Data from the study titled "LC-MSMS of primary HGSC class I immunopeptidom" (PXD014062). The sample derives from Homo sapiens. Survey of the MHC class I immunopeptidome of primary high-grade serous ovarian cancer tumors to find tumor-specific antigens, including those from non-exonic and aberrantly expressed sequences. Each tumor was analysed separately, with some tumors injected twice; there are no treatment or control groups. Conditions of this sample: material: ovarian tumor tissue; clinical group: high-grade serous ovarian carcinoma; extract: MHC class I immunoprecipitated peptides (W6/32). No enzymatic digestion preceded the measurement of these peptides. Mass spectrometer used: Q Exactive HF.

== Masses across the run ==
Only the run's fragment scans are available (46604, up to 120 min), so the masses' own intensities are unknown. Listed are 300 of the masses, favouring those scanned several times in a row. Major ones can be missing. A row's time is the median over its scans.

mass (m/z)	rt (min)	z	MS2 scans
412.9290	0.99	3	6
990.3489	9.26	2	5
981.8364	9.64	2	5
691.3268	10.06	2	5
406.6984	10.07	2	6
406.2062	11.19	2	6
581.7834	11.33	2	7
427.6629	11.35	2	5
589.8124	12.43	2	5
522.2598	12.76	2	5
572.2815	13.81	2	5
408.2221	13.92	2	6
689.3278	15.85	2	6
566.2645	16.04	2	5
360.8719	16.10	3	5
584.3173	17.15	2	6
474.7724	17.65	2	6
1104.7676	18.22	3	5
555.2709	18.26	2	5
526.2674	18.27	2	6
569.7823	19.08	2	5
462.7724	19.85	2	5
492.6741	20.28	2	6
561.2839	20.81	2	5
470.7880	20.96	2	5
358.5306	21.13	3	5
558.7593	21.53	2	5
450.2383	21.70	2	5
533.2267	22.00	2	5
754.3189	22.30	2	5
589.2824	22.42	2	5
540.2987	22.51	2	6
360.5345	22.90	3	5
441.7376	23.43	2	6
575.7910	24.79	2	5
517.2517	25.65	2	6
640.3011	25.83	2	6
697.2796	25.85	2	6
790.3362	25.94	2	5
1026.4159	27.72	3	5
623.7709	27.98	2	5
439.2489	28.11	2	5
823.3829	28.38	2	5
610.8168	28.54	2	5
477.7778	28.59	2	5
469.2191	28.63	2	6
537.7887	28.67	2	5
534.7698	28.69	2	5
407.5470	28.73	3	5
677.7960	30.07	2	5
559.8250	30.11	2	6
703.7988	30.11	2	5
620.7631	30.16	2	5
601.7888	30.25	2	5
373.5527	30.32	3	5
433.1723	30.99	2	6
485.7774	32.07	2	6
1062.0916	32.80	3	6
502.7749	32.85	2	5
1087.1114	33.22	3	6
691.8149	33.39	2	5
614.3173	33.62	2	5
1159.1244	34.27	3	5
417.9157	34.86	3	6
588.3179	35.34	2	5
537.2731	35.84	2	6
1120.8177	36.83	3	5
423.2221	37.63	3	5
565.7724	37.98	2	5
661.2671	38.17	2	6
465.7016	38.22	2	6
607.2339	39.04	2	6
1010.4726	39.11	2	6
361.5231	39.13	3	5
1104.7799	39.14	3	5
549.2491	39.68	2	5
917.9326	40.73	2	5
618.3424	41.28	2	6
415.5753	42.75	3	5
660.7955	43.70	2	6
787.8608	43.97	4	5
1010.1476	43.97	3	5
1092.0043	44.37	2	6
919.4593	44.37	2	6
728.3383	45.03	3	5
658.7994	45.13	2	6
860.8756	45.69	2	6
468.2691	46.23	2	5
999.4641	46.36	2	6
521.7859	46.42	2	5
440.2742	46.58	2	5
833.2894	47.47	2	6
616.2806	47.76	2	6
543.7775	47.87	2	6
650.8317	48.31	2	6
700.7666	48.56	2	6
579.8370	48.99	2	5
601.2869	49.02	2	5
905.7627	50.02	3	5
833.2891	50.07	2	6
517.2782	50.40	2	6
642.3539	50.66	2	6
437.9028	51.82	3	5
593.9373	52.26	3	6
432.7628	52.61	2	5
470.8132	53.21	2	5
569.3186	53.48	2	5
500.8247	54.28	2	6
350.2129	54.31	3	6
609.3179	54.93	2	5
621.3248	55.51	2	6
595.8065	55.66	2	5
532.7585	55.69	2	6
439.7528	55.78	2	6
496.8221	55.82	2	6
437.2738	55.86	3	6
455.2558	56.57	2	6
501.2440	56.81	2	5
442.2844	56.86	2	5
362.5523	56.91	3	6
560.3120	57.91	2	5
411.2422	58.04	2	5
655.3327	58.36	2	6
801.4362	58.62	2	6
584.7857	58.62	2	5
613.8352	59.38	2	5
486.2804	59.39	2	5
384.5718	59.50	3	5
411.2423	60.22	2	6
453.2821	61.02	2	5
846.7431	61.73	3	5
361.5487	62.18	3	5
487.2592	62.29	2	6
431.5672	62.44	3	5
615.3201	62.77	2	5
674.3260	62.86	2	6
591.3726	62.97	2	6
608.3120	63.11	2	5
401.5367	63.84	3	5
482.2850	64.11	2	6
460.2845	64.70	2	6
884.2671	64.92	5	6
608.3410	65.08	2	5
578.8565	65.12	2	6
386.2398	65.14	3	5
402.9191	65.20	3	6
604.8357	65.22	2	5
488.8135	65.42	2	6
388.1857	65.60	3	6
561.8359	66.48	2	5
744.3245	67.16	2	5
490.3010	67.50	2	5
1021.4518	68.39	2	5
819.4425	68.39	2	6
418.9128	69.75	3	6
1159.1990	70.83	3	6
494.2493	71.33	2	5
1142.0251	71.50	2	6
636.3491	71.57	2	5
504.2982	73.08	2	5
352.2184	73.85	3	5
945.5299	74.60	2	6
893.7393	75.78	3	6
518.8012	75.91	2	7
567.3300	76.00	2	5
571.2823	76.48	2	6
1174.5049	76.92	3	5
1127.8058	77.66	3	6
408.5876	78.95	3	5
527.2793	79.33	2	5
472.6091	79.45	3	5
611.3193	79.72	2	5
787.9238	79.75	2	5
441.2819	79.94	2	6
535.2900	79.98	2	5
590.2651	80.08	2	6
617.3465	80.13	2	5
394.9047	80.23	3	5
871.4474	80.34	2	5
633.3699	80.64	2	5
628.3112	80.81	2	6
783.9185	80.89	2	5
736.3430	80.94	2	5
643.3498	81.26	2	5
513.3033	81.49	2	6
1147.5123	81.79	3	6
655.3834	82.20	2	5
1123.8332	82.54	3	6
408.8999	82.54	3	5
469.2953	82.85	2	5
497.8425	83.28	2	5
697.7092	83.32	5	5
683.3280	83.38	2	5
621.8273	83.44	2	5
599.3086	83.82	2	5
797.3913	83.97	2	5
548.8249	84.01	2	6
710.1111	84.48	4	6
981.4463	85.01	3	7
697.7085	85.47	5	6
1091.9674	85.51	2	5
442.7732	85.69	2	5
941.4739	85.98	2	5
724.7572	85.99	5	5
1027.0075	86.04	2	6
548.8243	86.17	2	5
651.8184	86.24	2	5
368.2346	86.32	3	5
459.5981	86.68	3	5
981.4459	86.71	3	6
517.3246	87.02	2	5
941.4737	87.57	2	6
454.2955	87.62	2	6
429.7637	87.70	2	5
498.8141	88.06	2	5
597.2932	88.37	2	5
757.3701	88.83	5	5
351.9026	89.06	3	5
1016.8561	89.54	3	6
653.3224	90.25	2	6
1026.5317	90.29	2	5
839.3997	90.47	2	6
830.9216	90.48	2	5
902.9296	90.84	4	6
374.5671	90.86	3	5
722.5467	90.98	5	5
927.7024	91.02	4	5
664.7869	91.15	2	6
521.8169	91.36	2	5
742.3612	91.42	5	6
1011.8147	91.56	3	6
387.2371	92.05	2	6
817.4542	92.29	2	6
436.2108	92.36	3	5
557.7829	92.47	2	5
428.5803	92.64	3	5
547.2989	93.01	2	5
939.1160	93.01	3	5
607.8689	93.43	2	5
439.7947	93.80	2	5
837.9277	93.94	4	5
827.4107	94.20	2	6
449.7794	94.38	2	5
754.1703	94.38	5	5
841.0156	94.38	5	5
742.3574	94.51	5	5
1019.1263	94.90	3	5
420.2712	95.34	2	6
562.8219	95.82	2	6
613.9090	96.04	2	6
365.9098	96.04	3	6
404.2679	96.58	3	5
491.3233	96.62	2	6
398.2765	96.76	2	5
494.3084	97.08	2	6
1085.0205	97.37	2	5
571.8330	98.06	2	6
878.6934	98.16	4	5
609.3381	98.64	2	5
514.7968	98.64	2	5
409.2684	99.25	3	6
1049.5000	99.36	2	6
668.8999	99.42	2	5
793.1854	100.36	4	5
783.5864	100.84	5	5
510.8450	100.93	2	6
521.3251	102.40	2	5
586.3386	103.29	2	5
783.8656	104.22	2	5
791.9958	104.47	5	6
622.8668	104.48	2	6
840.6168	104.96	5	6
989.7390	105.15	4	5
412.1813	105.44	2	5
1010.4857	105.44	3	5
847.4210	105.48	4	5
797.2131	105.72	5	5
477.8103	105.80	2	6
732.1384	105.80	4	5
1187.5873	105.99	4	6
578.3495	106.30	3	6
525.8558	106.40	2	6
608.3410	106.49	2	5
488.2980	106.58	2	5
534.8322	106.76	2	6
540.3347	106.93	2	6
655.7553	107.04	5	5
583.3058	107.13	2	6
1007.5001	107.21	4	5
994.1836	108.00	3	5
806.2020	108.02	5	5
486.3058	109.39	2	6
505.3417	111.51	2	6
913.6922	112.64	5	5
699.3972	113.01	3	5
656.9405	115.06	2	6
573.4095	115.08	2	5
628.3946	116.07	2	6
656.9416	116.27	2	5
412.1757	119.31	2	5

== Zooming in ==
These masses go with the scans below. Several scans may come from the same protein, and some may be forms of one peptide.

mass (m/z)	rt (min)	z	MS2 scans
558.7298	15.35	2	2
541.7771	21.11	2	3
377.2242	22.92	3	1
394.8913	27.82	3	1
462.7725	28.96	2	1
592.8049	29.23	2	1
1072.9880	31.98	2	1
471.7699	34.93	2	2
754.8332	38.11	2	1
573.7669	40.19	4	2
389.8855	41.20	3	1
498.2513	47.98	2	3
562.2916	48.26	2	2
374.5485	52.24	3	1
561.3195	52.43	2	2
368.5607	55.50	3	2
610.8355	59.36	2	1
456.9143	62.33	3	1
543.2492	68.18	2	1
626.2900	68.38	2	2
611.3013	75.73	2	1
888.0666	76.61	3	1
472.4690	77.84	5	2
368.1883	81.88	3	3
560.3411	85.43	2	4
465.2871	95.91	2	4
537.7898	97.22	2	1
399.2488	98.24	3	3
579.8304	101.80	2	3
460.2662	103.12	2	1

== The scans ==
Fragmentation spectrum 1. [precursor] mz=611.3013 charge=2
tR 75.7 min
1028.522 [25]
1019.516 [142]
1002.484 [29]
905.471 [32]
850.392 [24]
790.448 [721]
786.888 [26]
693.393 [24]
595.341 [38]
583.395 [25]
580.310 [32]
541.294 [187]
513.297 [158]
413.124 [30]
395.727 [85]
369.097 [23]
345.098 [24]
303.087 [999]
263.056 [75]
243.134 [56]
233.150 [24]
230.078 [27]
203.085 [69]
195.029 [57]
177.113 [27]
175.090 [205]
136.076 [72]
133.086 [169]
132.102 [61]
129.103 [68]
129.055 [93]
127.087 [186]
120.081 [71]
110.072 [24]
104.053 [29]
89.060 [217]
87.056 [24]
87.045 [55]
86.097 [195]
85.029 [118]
Best hit: AMNDPLLERY [almost certain]
From: ATP-dependent RNA helicase DHX15 (DHX15, O43143)
What each peak is:
| m/z | ion |
|---|---|
| 86.097 | imm(L/I) |
| 87.056 | imm(N) |
| 104.053 | imm(M) |
| 136.076 | imm(Y) |
| 175.090 | a2 |
| 203.085 | b2 |
| 395.727 | y6 2+ |
| 580.310 | y4 |
| 693.393 | y5 |
| 790.448 | y6 |
| 905.471 | y7 |
| 1002.484 | y8-NH3 |
| 1019.516 | y8 |

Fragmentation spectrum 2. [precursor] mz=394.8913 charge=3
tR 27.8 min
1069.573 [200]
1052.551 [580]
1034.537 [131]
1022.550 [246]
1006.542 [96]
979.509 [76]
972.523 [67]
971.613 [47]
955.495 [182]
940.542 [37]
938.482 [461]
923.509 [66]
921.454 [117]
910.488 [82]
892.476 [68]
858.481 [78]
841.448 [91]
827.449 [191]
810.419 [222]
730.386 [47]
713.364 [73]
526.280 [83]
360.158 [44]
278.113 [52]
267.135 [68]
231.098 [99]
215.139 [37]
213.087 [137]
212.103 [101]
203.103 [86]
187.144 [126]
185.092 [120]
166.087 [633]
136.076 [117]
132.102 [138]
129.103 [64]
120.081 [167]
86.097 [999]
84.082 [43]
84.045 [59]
Best hit: IPNKNRAEQL [almost certain]
From: Tight junction protein 1 (TJP1, Q07157)
What each peak is:
| m/z | ion |
|---|---|
| 84.045 | imm(E-H2O) |
| 84.082 | imm(K-NH3) |
| 86.097 | imm(L/I) |
| 132.102 | y1 |
| 212.103 | internal PN |
| 713.364 | y6-NH3 |
| 730.386 | y6 |
| 841.448 | y7-NH3 |
| 858.481 | y7 |
| 923.509 | b8 |
| 955.495 | y8-NH3 |
| 972.523 | y8 |
| 1034.537 | b9-NH3 |
| 1052.551 | y9-NH3 |
| 1069.573 | y9 |

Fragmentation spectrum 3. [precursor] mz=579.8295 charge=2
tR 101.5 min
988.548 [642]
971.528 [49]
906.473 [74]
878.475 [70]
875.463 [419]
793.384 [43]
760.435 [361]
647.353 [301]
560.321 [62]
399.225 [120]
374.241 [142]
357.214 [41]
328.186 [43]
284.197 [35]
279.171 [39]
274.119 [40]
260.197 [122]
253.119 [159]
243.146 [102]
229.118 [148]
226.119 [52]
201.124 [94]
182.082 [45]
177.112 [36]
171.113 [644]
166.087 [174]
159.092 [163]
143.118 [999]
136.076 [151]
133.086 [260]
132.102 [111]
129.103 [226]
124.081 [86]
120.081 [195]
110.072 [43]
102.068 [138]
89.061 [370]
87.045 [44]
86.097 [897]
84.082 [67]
Best hit: AVLDLSWNKL [almost certain]
From: Periodic tryptophan protein 1 homolog (PWP1, Q13610)
What each peak is:
| m/z | ion |
|---|---|
| 84.082 | imm(K-NH3) |
| 86.097 | imm(L/I) |
| 132.102 | y1 |
| 143.118 | a2 |
| 159.092 | imm(W) |
| 171.113 | b2 |
| 201.124 | internal LS |
| 229.118 | internal LD |
| 243.146 | internal NK |
| 260.197 | y2 |
| 274.119 | internal SW |
| 284.197 | b3 |
| 328.186 | internal VLD |
| 357.214 | y3-NH3 |
| 374.241 | y3 |
| 399.225 | b4 |
| 560.321 | y4 |
| 647.353 | y5 |
| 760.435 | y6 |
| 875.463 | y7 |
| 971.528 | y8-NH3 |
| 988.548 | y8 |

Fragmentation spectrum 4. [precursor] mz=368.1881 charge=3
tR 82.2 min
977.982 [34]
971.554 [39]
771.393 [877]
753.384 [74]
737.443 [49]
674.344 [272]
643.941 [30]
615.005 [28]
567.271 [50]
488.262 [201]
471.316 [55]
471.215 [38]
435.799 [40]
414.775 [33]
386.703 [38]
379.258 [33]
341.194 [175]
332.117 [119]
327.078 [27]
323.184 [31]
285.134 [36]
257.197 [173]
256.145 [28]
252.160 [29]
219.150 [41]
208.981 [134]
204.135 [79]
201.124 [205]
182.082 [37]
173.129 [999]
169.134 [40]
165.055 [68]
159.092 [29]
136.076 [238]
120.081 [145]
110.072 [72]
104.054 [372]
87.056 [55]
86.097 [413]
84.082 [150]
Best hit: SLMPWFHGK [almost certain]
From: Megakaryocyte-associated tyrosine-protein kinase (MATK, P42679) (or a close relative)
What each peak is:
| m/z | ion |
|---|---|
| 84.082 | imm(K-NH3) |
| 86.097 | imm(L/I) |
| 104.054 | imm(M) |
| 110.072 | imm(H) |
| 120.081 | imm(F) |
| 159.092 | imm(W) |
| 173.129 | a2 |
| 201.124 | b2 |
| 204.135 | y2 |
| 285.134 | internal FH |
| 323.184 | y3-H2O |
| 341.194 | y3 |
| 471.215 | internal WFH |
| 488.262 | y4 |
| 674.344 | y5 |
| 771.393 | y6 |

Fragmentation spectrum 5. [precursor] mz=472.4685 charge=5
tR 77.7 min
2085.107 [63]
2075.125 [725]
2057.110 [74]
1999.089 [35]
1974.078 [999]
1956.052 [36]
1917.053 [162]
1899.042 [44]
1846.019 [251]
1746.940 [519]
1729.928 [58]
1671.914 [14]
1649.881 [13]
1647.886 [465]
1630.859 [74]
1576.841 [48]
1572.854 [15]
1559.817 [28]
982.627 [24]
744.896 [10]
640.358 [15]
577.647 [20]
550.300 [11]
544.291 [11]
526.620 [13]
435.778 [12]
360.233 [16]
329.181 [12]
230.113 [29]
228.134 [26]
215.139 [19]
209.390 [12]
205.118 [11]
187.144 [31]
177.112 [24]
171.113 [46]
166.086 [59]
Best hit: AVITGAVVAAVMWRRKSSDRKG [highly likely]
From: HLA class I histocompatibility antigen, A alpha chain (HLA-A, P04439)
What each peak is:
| m/z | ion |
|---|---|
| 171.113 | b2 |
| 187.144 | internal IT-CO |
| 215.139 | internal IT |
| 228.134 | internal GAV |
| 230.113 | internal TGA |
| 329.181 | internal TGAV |
| 360.233 | y3 |
| 744.896 | y12-NH3 2+ |
| 1559.817 | y13-NH3 |
| 1576.841 | y13 |
| 1630.859 | y14-NH3 |
| 1647.886 | y14 |
| 1729.928 | y15-NH3 |
| 1746.940 | y15 |
| 1846.019 | y16 |
| 1899.042 | y17-H2O |
| 1917.053 | y17 |
| 1956.052 | y18-H2O |
| 1974.078 | y18 |
| 1999.089 | b19 |
| 2057.110 | y19-H2O |
| 2075.125 | y19 |

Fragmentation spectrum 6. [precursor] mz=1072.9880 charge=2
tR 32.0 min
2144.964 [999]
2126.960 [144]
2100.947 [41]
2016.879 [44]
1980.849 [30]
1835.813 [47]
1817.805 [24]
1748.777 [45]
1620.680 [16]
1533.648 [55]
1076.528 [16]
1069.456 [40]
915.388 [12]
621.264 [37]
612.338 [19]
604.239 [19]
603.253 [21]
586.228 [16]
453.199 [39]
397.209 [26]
Best hit: TSSTSYNRGDSTFESKSYK [highly likely]
From: Fibrinogen alpha chain (FGA, P02671)
What each peak is:
| m/z | ion |
|---|---|
| 397.209 | y3 |
| 612.338 | y5 |
| 1069.456 | b10 |
| 1076.528 | y9 |
| 1533.648 | b14 |
| 1620.680 | b15 |
| 1748.777 | b16 |
| 1817.805 | b17-H2O |
| 1835.813 | b17 |
| 1980.849 | b18-H2O |

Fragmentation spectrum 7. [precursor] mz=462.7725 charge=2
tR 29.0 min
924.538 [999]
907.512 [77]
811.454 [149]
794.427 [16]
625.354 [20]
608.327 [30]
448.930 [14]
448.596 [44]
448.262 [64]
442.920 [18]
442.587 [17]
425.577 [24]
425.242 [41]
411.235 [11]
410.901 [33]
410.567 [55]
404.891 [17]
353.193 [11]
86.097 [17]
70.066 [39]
Best hit: RSRPAGPAL [about even]
From: Tissue alpha-L-fucosidase (FUCA1, P04066), if the peptide is right
What each peak is:
| m/z | ion |
|---|---|
| 70.066 | imm(P) |
| 86.097 | imm(L/I) |
| 353.193 | b7-NH3 2+ |
| 608.327 | b6-NH3 |
| 625.354 | b6 |
| 924.538 | parent |

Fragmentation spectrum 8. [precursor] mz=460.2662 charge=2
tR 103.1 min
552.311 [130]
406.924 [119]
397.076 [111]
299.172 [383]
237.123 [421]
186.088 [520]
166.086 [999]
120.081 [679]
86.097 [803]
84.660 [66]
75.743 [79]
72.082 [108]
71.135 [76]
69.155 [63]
Best hit: GQLLGTIAF [almost certain]
From: Mitogen-activated protein kinase kinase kinase 1 (MAP3K1, Q13233)
What each peak is:
| m/z | ion |
|---|---|
| 86.097 | imm(L/I) |
| 120.081 | imm(F) |
| 166.086 | y1 |
| 186.088 | b2 |
| 237.123 | y2 |
| 299.172 | b3 |
| 552.311 | b6-H2O |

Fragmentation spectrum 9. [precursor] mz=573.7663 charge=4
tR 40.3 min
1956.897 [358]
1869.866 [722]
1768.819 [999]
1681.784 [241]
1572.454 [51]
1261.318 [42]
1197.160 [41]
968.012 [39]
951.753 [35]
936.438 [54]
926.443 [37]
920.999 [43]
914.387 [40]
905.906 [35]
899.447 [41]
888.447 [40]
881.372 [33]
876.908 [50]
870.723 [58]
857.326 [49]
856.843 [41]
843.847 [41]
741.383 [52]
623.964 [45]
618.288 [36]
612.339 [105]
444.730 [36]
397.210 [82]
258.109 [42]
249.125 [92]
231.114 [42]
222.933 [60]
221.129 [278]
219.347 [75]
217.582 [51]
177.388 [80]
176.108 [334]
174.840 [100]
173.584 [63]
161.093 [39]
Best hit: FTSSTSYNRGDSTFESKSYK [highly likely]
From: Fibrinogen alpha chain (FGA, P02671)
What each peak is:
| m/z | ion |
|---|---|
| 221.129 | a2 |
| 231.114 | b2-H2O |
| 249.125 | b2 |
| 397.210 | y3 |
| 444.730 | y7 2+ |
| 612.339 | y5 |
| 623.964 | y16 3+ |
| 741.383 | y6 |
| 888.447 | y7 |
| 926.443 | y16-H2O 2+ |
| 1681.784 | y14 |
| 1768.819 | y15 |
| 1869.866 | y16 |
| 1956.897 | y17 |

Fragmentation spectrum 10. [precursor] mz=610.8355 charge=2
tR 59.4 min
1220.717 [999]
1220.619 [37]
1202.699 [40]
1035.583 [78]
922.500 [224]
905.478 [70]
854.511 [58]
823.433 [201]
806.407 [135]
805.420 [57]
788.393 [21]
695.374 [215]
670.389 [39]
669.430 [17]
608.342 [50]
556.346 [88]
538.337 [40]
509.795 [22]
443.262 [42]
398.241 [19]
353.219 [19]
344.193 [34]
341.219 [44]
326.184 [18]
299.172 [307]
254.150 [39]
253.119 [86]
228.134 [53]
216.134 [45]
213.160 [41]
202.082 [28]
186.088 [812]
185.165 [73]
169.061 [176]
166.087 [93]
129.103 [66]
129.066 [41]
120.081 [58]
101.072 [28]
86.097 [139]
Best hit: GQIVQSKINSF [almost certain]
From: Cytoskeleton-associated protein 2 (CKAP2, Q8WWK9)
What each peak is:
| m/z | ion |
|---|---|
| 86.097 | imm(L/I) |
| 101.072 | imm(Q) |
| 120.081 | imm(F) |
| 166.087 | y1 |
| 169.061 | b2-NH3 |
| 185.165 | internal IV-CO |
| 186.088 | b2 |
| 202.082 | internal NS |
| 213.160 | internal IV |
| 216.134 | internal SK |
| 228.134 | internal VQ |
| 253.119 | y2 |
| 299.172 | b3 |
| 326.184 | internal QSK-H2O |
| 341.219 | internal QIV |
| 344.193 | internal QSK |
| 398.241 | b4 |
| 443.262 | internal VQSK |
| 608.342 | y5 |
| 695.374 | y6 |
| 805.420 | y7-H2O |
| 806.407 | y7-NH3 |
| 823.433 | y7 |
| 854.511 | b8 |
| 905.478 | y8-NH3 |
| 922.500 | y8 |
| 1035.583 | y9 |

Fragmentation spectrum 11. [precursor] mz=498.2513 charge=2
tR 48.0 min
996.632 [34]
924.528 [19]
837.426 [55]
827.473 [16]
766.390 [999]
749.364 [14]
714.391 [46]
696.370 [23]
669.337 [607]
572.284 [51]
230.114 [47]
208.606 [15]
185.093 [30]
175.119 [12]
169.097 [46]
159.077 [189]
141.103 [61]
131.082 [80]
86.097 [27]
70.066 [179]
Best hit: SAAPPSYFR [almost certain]
From: Spondin-1 (SPON1, Q9HCB6)
What each peak is:
| m/z | ion |
|---|---|
| 70.066 | imm(P) |
| 131.082 | a2 |
| 141.103 | internal AP-CO |
| 159.077 | b2 |
| 169.097 | internal AP |
| 175.119 | y1 |
| 185.093 | internal PS |
| 230.114 | b3 |
| 572.284 | y4 |
| 669.337 | y5 |
| 749.364 | y6-NH3 |
| 766.390 | y6 |
| 837.426 | y7 |

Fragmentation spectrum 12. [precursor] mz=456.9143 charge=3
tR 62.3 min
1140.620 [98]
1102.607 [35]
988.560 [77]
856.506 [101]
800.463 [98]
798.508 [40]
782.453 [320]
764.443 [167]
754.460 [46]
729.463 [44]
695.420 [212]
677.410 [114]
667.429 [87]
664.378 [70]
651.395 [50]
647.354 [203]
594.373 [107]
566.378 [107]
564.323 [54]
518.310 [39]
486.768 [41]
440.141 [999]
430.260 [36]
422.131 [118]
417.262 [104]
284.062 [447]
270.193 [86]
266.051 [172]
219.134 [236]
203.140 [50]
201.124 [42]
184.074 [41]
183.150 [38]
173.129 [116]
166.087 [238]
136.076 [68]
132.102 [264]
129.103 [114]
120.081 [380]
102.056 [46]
Best hit: RLFTEKVNNTF [almost certain]
From: Cytoskeleton-associated protein 2 (CKAP2, Q8WWK9)
What each peak is:
| m/z | ion |
|---|---|
| 102.056 | imm(E) |
| 120.081 | imm(F) |
| 166.087 | y1 |
| 270.193 | b2 |
| 417.262 | b3 |
| 518.310 | b4 |
| 647.354 | b5 |
| 856.506 | b7-H2O |
| 988.560 | b8 |
| 1102.607 | b9 |

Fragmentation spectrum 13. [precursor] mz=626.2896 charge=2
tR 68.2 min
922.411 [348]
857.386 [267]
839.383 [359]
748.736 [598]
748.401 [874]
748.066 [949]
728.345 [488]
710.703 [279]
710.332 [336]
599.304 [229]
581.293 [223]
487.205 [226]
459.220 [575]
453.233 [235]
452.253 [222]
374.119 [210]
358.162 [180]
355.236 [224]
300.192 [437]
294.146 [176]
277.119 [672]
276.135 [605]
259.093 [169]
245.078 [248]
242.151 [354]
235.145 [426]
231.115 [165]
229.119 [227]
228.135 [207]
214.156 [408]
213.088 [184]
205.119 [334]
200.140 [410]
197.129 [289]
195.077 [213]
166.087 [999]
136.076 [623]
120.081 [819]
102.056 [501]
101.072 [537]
Best hit: QIIDEEETQF [almost certain]
From: Spondin-1 (SPON1, Q9HCB6)
What each peak is:
| m/z | ion |
|---|---|
| 101.072 | a1 |
| 102.056 | imm(E) |
| 120.081 | imm(F) |
| 166.087 | y1 |
| 214.156 | a2 |
| 229.119 | internal ID |
| 242.151 | b2 |
| 245.078 | internal DE |
| 259.093 | internal EE |
| 276.135 | y2-H2O |
| 277.119 | y2-NH3 |
| 294.146 | y2 |
| 355.236 | b3 |
| 358.162 | internal IDE |
| 374.119 | internal DEE |
| 452.253 | b4-H2O |
| 453.233 | b4-NH3 |
| 487.205 | internal IDEE |
| 581.293 | b5-H2O |
| 599.304 | b5 |
| 710.332 | b6-H2O |
| 728.345 | b6 |
| 839.383 | b7-H2O |
| 857.386 | b7 |

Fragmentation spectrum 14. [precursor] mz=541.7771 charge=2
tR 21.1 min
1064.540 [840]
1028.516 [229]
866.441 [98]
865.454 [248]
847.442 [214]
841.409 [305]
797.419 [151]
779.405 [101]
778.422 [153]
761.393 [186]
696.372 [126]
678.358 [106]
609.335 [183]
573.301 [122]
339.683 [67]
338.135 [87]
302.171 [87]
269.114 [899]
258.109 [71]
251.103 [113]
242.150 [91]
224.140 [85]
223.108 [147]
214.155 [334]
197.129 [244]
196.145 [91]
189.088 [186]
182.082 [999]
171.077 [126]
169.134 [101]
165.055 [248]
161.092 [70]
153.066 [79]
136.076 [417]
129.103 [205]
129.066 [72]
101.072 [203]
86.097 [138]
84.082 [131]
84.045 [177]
Best hit: QIKQQSTSY [highly likely]
From: Thyroid receptor-interacting protein 11 (TRIP11, Q15643)
What each peak is:
| m/z | ion |
|---|---|
| 84.045 | imm(Q-NH3) |
| 84.082 | imm(K-NH3) |
| 86.097 | imm(L/I) |
| 101.072 | a1 |
| 136.076 | imm(Y) |
| 161.092 | internal ST-CO |
| 171.077 | internal ST-H2O |
| 182.082 | y1 |
| 189.088 | internal ST |
| 214.155 | a2 |
| 224.140 | b2-H2O |
| 242.150 | b2 |
| 251.103 | y2-H2O |
| 269.114 | y2 |
| 609.335 | b5-NH3 |
| 696.372 | b6-NH3 |
| 797.419 | b7-NH3 |
| 841.409 | y7 |

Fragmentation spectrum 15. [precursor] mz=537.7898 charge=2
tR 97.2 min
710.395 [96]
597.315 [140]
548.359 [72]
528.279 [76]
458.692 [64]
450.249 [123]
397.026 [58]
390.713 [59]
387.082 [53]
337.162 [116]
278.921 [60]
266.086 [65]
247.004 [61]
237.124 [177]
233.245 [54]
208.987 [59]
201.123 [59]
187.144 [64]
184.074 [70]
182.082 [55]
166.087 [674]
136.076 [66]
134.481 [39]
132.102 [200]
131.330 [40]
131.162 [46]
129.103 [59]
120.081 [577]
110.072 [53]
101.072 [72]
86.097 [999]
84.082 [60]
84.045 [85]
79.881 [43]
Best hit: AQHLFLQAF [almost certain]
From: Ribosomal RNA processing protein 1 homolog A (RRP1, P56182)
What each peak is:
| m/z | ion |
|---|---|
| 84.045 | imm(Q-NH3) |
| 86.097 | imm(L/I) |
| 101.072 | imm(Q) |
| 110.072 | imm(H) |
| 120.081 | imm(F) |
| 166.087 | y1 |
| 237.124 | y2 |
| 337.162 | b3 |
| 450.249 | b4 |
| 597.315 | b5 |
| 710.395 | b6 |

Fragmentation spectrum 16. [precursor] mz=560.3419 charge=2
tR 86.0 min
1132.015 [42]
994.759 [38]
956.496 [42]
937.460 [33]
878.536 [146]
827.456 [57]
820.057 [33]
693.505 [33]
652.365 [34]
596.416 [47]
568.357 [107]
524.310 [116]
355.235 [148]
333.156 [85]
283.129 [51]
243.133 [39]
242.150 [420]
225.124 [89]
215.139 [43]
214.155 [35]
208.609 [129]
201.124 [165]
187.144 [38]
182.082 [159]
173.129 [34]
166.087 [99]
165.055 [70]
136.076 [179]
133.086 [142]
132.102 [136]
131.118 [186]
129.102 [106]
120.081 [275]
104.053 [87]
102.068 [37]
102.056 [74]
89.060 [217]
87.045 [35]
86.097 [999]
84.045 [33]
Best hit: IQLLQKLTY [almost certain]
From: Protein CIP2A (CIP2A, Q8TCG1)
What each peak is:
| m/z | ion |
|---|---|
| 84.045 | imm(Q-NH3) |
| 86.097 | imm(L/I) |
| 136.076 | imm(Y) |
| 182.082 | y1 |
| 187.144 | internal LT-CO |
| 214.155 | a2 |
| 215.139 | internal LT |
| 225.124 | b2-NH3 |
| 242.150 | b2 |
| 283.129 | y2 |
| 355.235 | b3 |
| 524.310 | y4 |
| 652.365 | y5 |
| 878.536 | y7 |

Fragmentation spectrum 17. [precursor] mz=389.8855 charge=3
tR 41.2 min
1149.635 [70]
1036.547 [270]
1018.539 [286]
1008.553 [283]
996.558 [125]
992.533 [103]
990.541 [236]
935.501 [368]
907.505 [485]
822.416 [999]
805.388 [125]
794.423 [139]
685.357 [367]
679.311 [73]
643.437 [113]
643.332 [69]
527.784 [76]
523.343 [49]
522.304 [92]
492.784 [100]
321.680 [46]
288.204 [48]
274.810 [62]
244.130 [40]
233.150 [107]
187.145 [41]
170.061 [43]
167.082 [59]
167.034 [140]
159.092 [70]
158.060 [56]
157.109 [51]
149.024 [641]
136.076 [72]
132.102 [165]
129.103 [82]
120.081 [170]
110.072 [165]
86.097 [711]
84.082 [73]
Best hit: RPTCARHLTL [highly likely]
From: Splicing factor, arginine/serine-rich 19 (SCAF1, Q9H7N4)
What each peak is:
| m/z | ion |
|---|---|
| 86.097 | imm(L/I) |
| 110.072 | imm(H) |
| 132.102 | y1 |
| 233.150 | y2 |
| 685.357 | b6 |
| 794.423 | a7 |
| 805.388 | b7-NH3 |
| 822.416 | b7 |
| 907.505 | a8 |
| 935.501 | b8 |
| 1008.553 | a9 |
| 1018.539 | b9-H2O |
| 1036.547 | b9 |

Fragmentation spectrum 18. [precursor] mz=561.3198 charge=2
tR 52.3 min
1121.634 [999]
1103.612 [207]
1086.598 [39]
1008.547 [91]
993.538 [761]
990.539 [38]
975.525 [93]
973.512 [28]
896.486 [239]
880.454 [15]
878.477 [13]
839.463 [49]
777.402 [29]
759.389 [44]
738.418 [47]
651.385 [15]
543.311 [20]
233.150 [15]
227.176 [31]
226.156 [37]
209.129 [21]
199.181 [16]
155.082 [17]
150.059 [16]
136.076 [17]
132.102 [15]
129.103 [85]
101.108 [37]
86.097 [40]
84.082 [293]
Best hit: KPGTSYRVTL [almost certain]
From: Spondin-1 (SPON1, Q9HCB6)
What each peak is:
| m/z | ion |
|---|---|
| 84.082 | imm(K-NH3) |
| 86.097 | imm(L/I) |
| 101.108 | a1 |
| 132.102 | y1 |
| 136.076 | imm(Y) |
| 155.082 | internal PG |
| 209.129 | b2-NH3 |
| 226.156 | b2 |
| 233.150 | y2 |
| 651.385 | y5 |
| 738.418 | y6 |
| 839.463 | y7 |
| 878.477 | y8-H2O |
| 896.486 | y8 |
| 973.512 | b9-NH3 |
| 975.525 | y9-H2O |
| 990.539 | b9 |
| 993.538 | y9 |
| 1121.634 | parent |

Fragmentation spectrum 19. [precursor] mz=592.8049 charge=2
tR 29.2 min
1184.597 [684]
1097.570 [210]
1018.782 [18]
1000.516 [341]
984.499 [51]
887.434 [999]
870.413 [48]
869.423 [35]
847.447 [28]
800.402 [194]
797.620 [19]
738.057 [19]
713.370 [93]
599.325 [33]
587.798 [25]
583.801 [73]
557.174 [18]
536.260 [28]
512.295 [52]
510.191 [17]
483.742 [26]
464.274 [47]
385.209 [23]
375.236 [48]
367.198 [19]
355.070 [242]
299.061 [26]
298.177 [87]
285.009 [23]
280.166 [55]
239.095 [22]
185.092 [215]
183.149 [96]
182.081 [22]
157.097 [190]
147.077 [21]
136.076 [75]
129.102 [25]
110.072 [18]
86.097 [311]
Best hit: SPISSNSHRSL [almost certain]
From: Dual E2 ubiquitin-conjugating enzyme/E3 ubiquitin-protein ligase BIRC6 (BIRC6, Q9NR09)
What each peak is:
| m/z | ion |
|---|---|
| 86.097 | imm(L/I) |
| 110.072 | imm(H) |
| 157.097 | a2 |
| 185.092 | b2 |
| 280.166 | b3-H2O |
| 298.177 | b3 |
| 367.198 | b4-H2O |
| 375.236 | y3 |
| 385.209 | b4 |
| 483.742 | b9 2+ |
| 512.295 | y4 |
| 583.801 | parent-H2O 2+ |
| 599.325 | y5 |
| 713.370 | y6 |
| 800.402 | y7 |
| 869.423 | y8-H2O |
| 870.413 | y8-NH3 |
| 887.434 | y8 |
| 1000.516 | y9 |
| 1097.570 | y10 |
| 1184.597 | parent |

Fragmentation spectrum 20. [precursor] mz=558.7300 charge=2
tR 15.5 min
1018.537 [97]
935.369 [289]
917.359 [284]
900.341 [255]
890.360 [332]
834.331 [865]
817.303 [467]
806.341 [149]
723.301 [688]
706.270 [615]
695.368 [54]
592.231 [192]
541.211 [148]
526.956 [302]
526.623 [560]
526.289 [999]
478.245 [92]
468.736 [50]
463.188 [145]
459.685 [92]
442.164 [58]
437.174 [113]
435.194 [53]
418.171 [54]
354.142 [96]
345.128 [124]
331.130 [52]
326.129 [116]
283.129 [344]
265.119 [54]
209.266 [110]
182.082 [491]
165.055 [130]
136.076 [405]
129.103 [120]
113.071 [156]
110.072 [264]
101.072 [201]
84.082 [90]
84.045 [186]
Best hit: GMHHENQTY [almost certain]
From: Tight junction protein 1 (TJP1, Q07157)
What each peak is:
| m/z | ion |
|---|---|
| 84.045 | imm(E-H2O) |
| 101.072 | imm(Q) |
| 110.072 | imm(H) |
| 136.076 | imm(Y) |
| 182.082 | y1 |
| 265.119 | y2-H2O |
| 283.129 | y2 |
| 326.129 | b3 |
| 345.128 | b6-NH3 2+ |
| 435.194 | a4 |
| 459.685 | b8-NH3 2+ |
| 463.188 | b4 |
| 592.231 | b5 |
| 706.270 | b6 |
| 806.341 | a7 |
| 817.303 | b7-NH3 |
| 834.331 | b7 |

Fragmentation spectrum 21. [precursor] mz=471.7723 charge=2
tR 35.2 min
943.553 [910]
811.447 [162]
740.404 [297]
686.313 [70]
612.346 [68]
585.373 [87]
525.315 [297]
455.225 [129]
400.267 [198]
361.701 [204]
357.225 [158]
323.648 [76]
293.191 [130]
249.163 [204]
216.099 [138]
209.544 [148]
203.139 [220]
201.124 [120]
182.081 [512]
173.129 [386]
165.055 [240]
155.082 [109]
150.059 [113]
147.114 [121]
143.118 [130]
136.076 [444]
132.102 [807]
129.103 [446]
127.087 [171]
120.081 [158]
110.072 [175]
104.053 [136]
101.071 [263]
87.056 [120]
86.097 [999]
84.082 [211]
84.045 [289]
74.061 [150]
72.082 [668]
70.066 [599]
Best hit: TVRPGTQAL [almost certain]
From: ABC-type oligopeptide transporter ABCB9 (ABCB9, Q9NP78)
What each peak is:
| m/z | ion |
|---|---|
| 70.066 | imm(P) |
| 72.082 | imm(V) |
| 74.061 | a1 |
| 84.045 | imm(Q-NH3) |
| 86.097 | imm(L/I) |
| 101.071 | imm(Q) |
| 127.087 | internal PG-CO |
| 132.102 | y1 |
| 155.082 | internal PG |
| 173.129 | a2 |
| 201.124 | b2 |
| 203.139 | y2 |
| 357.225 | b3 |
| 361.701 | b7-H2O 2+ |
| 455.225 | internal PGTQA |
| 612.346 | b6 |
| 740.404 | b7 |
| 811.447 | b8 |

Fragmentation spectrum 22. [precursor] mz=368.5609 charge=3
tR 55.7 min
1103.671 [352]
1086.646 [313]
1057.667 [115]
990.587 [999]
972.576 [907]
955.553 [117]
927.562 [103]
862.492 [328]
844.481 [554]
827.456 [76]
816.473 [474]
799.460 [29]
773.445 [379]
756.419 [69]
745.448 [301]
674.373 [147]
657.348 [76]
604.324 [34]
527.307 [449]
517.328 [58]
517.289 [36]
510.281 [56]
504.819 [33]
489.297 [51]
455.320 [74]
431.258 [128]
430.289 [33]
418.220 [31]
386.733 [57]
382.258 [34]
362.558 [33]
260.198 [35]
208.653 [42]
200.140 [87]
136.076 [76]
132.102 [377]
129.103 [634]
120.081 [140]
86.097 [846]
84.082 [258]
Best hit: RVRDFVAKL [almost certain]
From: Sortilin (SORT1, Q99523)
What each peak is:
| m/z | ion |
|---|---|
| 84.082 | imm(K-NH3) |
| 86.097 | imm(L/I) |
| 120.081 | imm(F) |
| 132.102 | y1 |
| 200.140 | internal AK |
| 260.198 | y2 |
| 362.558 | parent-H2O 3+ |
| 510.281 | b4-NH3 |
| 527.307 | b4 |
| 657.348 | b5-NH3 |
| 674.373 | b5 |
| 745.448 | a6 |
| 756.419 | b6-NH3 |
| 773.445 | b6 |
| 827.456 | b7-NH3 |
| 844.481 | b7 |
| 955.553 | b8-NH3 |
| 972.576 | b8 |
| 1103.671 | parent |

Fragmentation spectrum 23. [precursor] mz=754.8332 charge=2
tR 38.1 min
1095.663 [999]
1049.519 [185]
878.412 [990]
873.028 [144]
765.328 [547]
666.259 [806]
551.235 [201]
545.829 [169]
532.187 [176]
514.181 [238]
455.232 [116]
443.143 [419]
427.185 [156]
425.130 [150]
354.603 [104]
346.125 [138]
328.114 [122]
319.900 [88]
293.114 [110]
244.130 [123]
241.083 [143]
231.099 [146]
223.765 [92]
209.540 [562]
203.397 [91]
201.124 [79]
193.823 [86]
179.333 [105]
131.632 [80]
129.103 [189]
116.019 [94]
Best hit: EESDAVLVDKSDSD [highly likely]
From: Caveolae-associated protein 1 (CAVIN1, Q6NZI2)
What each peak is:
| m/z | ion |
|---|---|
| 231.099 | a2 |
| 241.083 | b2-H2O |
| 244.130 | internal DK |
| 328.114 | b3-H2O |
| 346.125 | b3 |
| 443.143 | b4-H2O |
| 514.181 | b5-H2O |
| 532.187 | b5 |
| 551.235 | y5 |
| 666.259 | y6 |
| 765.328 | y7 |
| 878.412 | y8 |

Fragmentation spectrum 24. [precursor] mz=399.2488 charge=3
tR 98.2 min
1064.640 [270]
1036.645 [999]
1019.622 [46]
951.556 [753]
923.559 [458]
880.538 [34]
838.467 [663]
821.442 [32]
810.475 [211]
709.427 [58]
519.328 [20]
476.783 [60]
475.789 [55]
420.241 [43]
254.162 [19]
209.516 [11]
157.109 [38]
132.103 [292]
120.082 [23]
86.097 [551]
Best hit: RPWIRELIL [almost certain]
From: Adrenocortical dysplasia protein homolog (ACD, Q96AP0)
What each peak is:
| m/z | ion |
|---|---|
| 86.097 | imm(L/I) |
| 132.103 | y1 |
| 254.162 | b2 |
| 709.427 | b5 |
| 810.475 | a6 |
| 821.442 | b6-NH3 |
| 838.467 | b6 |
| 923.559 | a7 |
| 951.556 | b7 |
| 1036.645 | a8 |
| 1064.640 | b8 |

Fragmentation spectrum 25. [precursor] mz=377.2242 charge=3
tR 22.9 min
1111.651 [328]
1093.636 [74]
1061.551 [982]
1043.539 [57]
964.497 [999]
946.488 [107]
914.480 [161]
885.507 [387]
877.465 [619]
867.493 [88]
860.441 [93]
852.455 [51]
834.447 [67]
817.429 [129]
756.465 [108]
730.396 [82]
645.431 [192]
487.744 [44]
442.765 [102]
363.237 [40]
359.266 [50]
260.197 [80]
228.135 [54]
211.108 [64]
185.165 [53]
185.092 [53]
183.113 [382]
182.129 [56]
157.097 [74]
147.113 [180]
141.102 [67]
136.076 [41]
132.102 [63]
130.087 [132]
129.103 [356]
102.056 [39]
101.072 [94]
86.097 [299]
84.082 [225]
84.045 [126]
Best hit: QVQEGTKVLK [almost certain]
From: Cytoskeleton-associated protein 2 (CKAP2, Q8WWK9)
What each peak is:
| m/z | ion |
|---|---|
| 84.045 | imm(E-H2O) |
| 84.082 | imm(K-NH3) |
| 86.097 | imm(L/I) |
| 101.072 | a1 |
| 102.056 | imm(E) |
| 129.103 | y1-H2O |
| 130.087 | y1-NH3 |
| 147.113 | y1 |
| 211.108 | b2-NH3 |
| 228.135 | b2 |
| 260.197 | y2 |
| 359.266 | y3 |
| 442.765 | y8-H2O 2+ |
| 645.431 | y6 |
| 756.465 | y7-H2O |
| 852.455 | b8-H2O |
| 885.507 | y8-NH3 |

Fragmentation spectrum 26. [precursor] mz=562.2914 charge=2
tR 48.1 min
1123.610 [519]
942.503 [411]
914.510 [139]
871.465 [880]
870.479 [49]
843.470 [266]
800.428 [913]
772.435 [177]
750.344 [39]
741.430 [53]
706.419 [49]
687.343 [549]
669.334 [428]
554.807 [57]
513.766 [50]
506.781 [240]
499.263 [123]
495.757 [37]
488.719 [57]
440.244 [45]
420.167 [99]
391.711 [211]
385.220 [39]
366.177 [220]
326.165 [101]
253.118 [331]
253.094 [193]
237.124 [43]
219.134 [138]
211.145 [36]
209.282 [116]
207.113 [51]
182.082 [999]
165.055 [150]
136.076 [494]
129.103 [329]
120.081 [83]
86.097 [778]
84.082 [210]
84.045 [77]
Best hit: RQVDSTLAAY [almost certain]
From: Zinc finger protein 507 (ZNF507, Q8TCN5)
What each peak is:
| m/z | ion |
|---|---|
| 84.045 | imm(Q-NH3) |
| 86.097 | imm(L/I) |
| 136.076 | imm(Y) |
| 182.082 | y1 |
| 253.118 | y2 |
| 391.711 | b7-H2O 2+ |
| 499.263 | b4 |
| 669.334 | b6-H2O |
| 687.343 | b6 |
| 772.435 | a7 |
| 800.428 | b7 |
| 843.470 | a8 |
| 871.465 | b8 |
| 914.510 | a9 |
| 942.503 | b9 |

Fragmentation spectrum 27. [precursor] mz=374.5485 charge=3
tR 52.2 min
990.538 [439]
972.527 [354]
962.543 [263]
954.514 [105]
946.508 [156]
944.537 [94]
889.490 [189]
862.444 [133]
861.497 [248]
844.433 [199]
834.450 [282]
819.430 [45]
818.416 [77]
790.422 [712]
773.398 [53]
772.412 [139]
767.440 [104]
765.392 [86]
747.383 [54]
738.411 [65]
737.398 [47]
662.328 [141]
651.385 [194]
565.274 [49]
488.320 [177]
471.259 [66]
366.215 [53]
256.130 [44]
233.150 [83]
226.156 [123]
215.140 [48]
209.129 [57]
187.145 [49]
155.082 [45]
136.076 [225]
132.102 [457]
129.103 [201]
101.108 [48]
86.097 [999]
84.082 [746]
Same neutral mass as scan 18, at another charge and at about the same time. The peaks in common include scan 18's b2, b9, y1, y2, y5 and y6.
Best hit: KPGTSYRVTL [almost certain]
From: Spondin-1 (SPON1, Q9HCB6)
What each peak is:
| m/z | ion |
|---|---|
| 84.082 | imm(K-NH3) |
| 86.097 | imm(L/I) |
| 101.108 | a1 |
| 132.102 | y1 |
| 136.076 | imm(Y) |
| 155.082 | internal PG |
| 209.129 | b2-NH3 |
| 215.140 | y2-H2O |
| 226.156 | b2 |
| 233.150 | y2 |
| 256.130 | internal PGT |
| 366.215 | b4-H2O |
| 471.259 | b5 |
| 488.320 | y4 |
| 651.385 | y5 |
| 662.328 | internal PGTSYR |
| 738.411 | y6 |
| 772.412 | b7-H2O |
| 773.398 | b7-NH3 |
| 790.422 | b7 |
| 861.497 | a8 |
| 889.490 | b8 |
| 962.543 | a9 |
| 972.527 | b9-H2O |
| 990.538 | b9 |

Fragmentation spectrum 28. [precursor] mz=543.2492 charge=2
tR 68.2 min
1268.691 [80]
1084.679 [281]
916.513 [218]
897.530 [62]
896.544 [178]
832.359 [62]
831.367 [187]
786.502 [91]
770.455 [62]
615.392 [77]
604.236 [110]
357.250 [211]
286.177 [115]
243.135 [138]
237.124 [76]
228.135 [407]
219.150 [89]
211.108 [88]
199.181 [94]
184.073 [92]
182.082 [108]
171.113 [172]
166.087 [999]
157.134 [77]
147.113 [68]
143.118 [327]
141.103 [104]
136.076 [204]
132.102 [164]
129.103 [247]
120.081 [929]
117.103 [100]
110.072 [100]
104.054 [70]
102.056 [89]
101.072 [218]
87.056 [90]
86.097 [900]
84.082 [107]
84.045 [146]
Best hit: VQFDGTNSAF [highly likely]
From: Cytoskeleton-associated protein 2 (CKAP2, Q8WWK9)
What each peak is:
| m/z | ion |
|---|---|
| 84.045 | imm(Q-NH3) |
| 87.056 | imm(N) |
| 101.072 | imm(Q) |
| 120.081 | imm(F) |
| 166.087 | y1 |
| 211.108 | b2-NH3 |
| 228.135 | b2 |
| 237.124 | y2 |
| 831.367 | b8-H2O |
| 832.359 | b8-NH3 |

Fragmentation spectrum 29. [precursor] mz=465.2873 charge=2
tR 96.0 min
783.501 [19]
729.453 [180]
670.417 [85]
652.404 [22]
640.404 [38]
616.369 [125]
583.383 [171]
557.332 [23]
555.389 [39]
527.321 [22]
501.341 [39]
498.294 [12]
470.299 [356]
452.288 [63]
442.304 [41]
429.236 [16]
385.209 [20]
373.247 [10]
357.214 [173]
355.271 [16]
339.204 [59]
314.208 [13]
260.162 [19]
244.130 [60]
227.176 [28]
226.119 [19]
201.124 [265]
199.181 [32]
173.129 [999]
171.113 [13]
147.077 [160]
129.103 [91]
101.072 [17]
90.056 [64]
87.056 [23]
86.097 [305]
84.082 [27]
Best hit: SLLDKIIGA [almost certain]
From: Caveolae-associated protein 1 (CAVIN1, Q6NZI2)
What each peak is:
| m/z | ion |
|---|---|
| 84.082 | imm(K-NH3) |
| 86.097 | imm(L/I) |
| 90.056 | y1 |
| 147.077 | y2 |
| 171.113 | internal IG |
| 173.129 | a2 |
| 199.181 | internal LL-CO |
| 201.124 | b2 |
| 227.176 | internal LL |
| 244.130 | internal DK |
| 260.162 | y3 |
| 314.208 | b3 |
| 355.271 | internal KII |
| 357.214 | internal LDK |
| 373.247 | y4 |
| 429.236 | b4 |
| 470.299 | internal LLDK |
| 501.341 | y5 |
| 557.332 | b5 |
| 616.369 | y6 |
| 652.404 | b6-H2O |
| 670.417 | b6 |
| 729.453 | y7 |
| 783.501 | b7 |

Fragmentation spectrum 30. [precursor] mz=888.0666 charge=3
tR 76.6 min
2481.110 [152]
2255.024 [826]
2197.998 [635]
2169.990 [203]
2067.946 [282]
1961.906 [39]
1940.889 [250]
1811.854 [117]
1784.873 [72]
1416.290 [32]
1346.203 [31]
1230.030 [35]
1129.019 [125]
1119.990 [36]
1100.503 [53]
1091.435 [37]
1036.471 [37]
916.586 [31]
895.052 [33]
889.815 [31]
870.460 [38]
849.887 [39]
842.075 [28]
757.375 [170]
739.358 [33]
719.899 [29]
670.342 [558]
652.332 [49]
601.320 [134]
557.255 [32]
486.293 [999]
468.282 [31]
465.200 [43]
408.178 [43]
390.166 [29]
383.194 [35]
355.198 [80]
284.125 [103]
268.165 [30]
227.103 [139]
Best hit: DSDAASQRMEPRAPWIEQEGPEY [highly likely]
From: HLA class I histocompatibility antigen, A alpha chain (HLA-A, P04439)
What each peak is:
| m/z | ion |
|---|---|
| 227.103 | internal EP |
| 284.125 | internal EGP |
| 390.166 | y3-H2O |
| 408.178 | y3 |
| 465.200 | y4 |
| 849.887 | b15 2+ |
| 1091.435 | b10 |
| 1129.019 | y19-NH3 2+ |
| 1811.854 | b16 |
| 1940.889 | b17 |
| 2169.990 | a19 |
| 2197.998 | b19 |
| 2255.024 | b20 |
| 2481.110 | b22 |

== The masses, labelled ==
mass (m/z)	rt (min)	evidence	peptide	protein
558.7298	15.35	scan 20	GMHHENQTY	TJP1
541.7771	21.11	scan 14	QIKQQSTSY	TRIP11
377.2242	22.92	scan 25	QVQEGTKVLK	CKAP2
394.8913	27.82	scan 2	IPNKNRAEQL	TJP1
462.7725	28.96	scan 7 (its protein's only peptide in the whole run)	RSRPAGPAL (uncertain)	FUCA1, if the peptide is right (rests on one peptide)
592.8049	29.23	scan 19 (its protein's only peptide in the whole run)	SPISSNSHRSL	BIRC6 (rests on one peptide)
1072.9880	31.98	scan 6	TSSTSYNRGDSTFESKSYK	FGA
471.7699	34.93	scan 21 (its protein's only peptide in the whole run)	TVRPGTQAL	ABCB9 (rests on one peptide)
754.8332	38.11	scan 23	EESDAVLVDKSDSD	CAVIN1
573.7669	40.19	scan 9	FTSSTSYNRGDSTFESKSYK	FGA
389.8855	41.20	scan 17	RPTCARHLTL	SCAF1
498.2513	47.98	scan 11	SAAPPSYFR	SPON1
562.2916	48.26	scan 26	RQVDSTLAAY	ZNF507
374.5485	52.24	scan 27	KPGTSYRVTL	SPON1
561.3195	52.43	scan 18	KPGTSYRVTL	SPON1
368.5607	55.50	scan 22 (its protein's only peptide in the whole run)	RVRDFVAKL	SORT1 (rests on one peptide)
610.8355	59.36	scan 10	GQIVQSKINSF	CKAP2
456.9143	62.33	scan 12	RLFTEKVNNTF	CKAP2
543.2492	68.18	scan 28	VQFDGTNSAF	CKAP2
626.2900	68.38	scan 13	QIIDEEETQF	SPON1
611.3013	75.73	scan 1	AMNDPLLERY	DHX15
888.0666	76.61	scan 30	DSDAASQRMEPRAPWIEQEGPEY	HLA-A
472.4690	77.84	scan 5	AVITGAVVAAVMWRRKSSDRKG	HLA-A
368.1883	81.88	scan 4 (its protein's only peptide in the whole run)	SLMPWFHGK	MATK (or a close relative) (rests on one peptide)
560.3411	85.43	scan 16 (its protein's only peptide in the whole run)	IQLLQKLTY	CIP2A (rests on one peptide)
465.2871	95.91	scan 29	SLLDKIIGA	CAVIN1
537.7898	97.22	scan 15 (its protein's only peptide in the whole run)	AQHLFLQAF	RRP1 (rests on one peptide)
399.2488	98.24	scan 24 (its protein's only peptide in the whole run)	RPWIRELIL	ACD (rests on one peptide)
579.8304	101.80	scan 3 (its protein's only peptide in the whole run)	AVLDLSWNKL	PWP1 (rests on one peptide)
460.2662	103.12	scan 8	GQLLGTIAF	MAP3K1

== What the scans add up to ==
- Scans 2 and 20: 2 peptides of Tight junction protein 1 (TJP1, Q07157). These scans cover residues 574-583 and 887-895 of its 1748 residues.
- Scans 5 and 30: 2 peptides of HLA class I histocompatibility antigen, A alpha chain (HLA-A, P04439). These scans cover residues 61-83 and 320-341 of its 365 residues.
- Scans 6 and 9: 2 peptides of Fibrinogen alpha chain (FGA, P02671). These scans cover residues 583-602 of its 866 residues.
- Scans 10, 12, 25 and 28: 4 peptides of Cytoskeleton-associated protein 2 (CKAP2, Q8WWK9). These scans cover residues 64-73, 181-191, 417-427 and 607-616 of its 683 residues.
- Scans 11, 13, 18 and 27: 3 peptides of Spondin-1 (SPON1, Q9HCB6). These scans cover residues 73-91 and 115-124 of its 807 residues.
- Scans 23 and 29: 2 peptides of Caveolae-associated protein 1 (CAVIN1, Q6NZI2). These scans cover residues 56-64 and 377-390 of its 390 residues.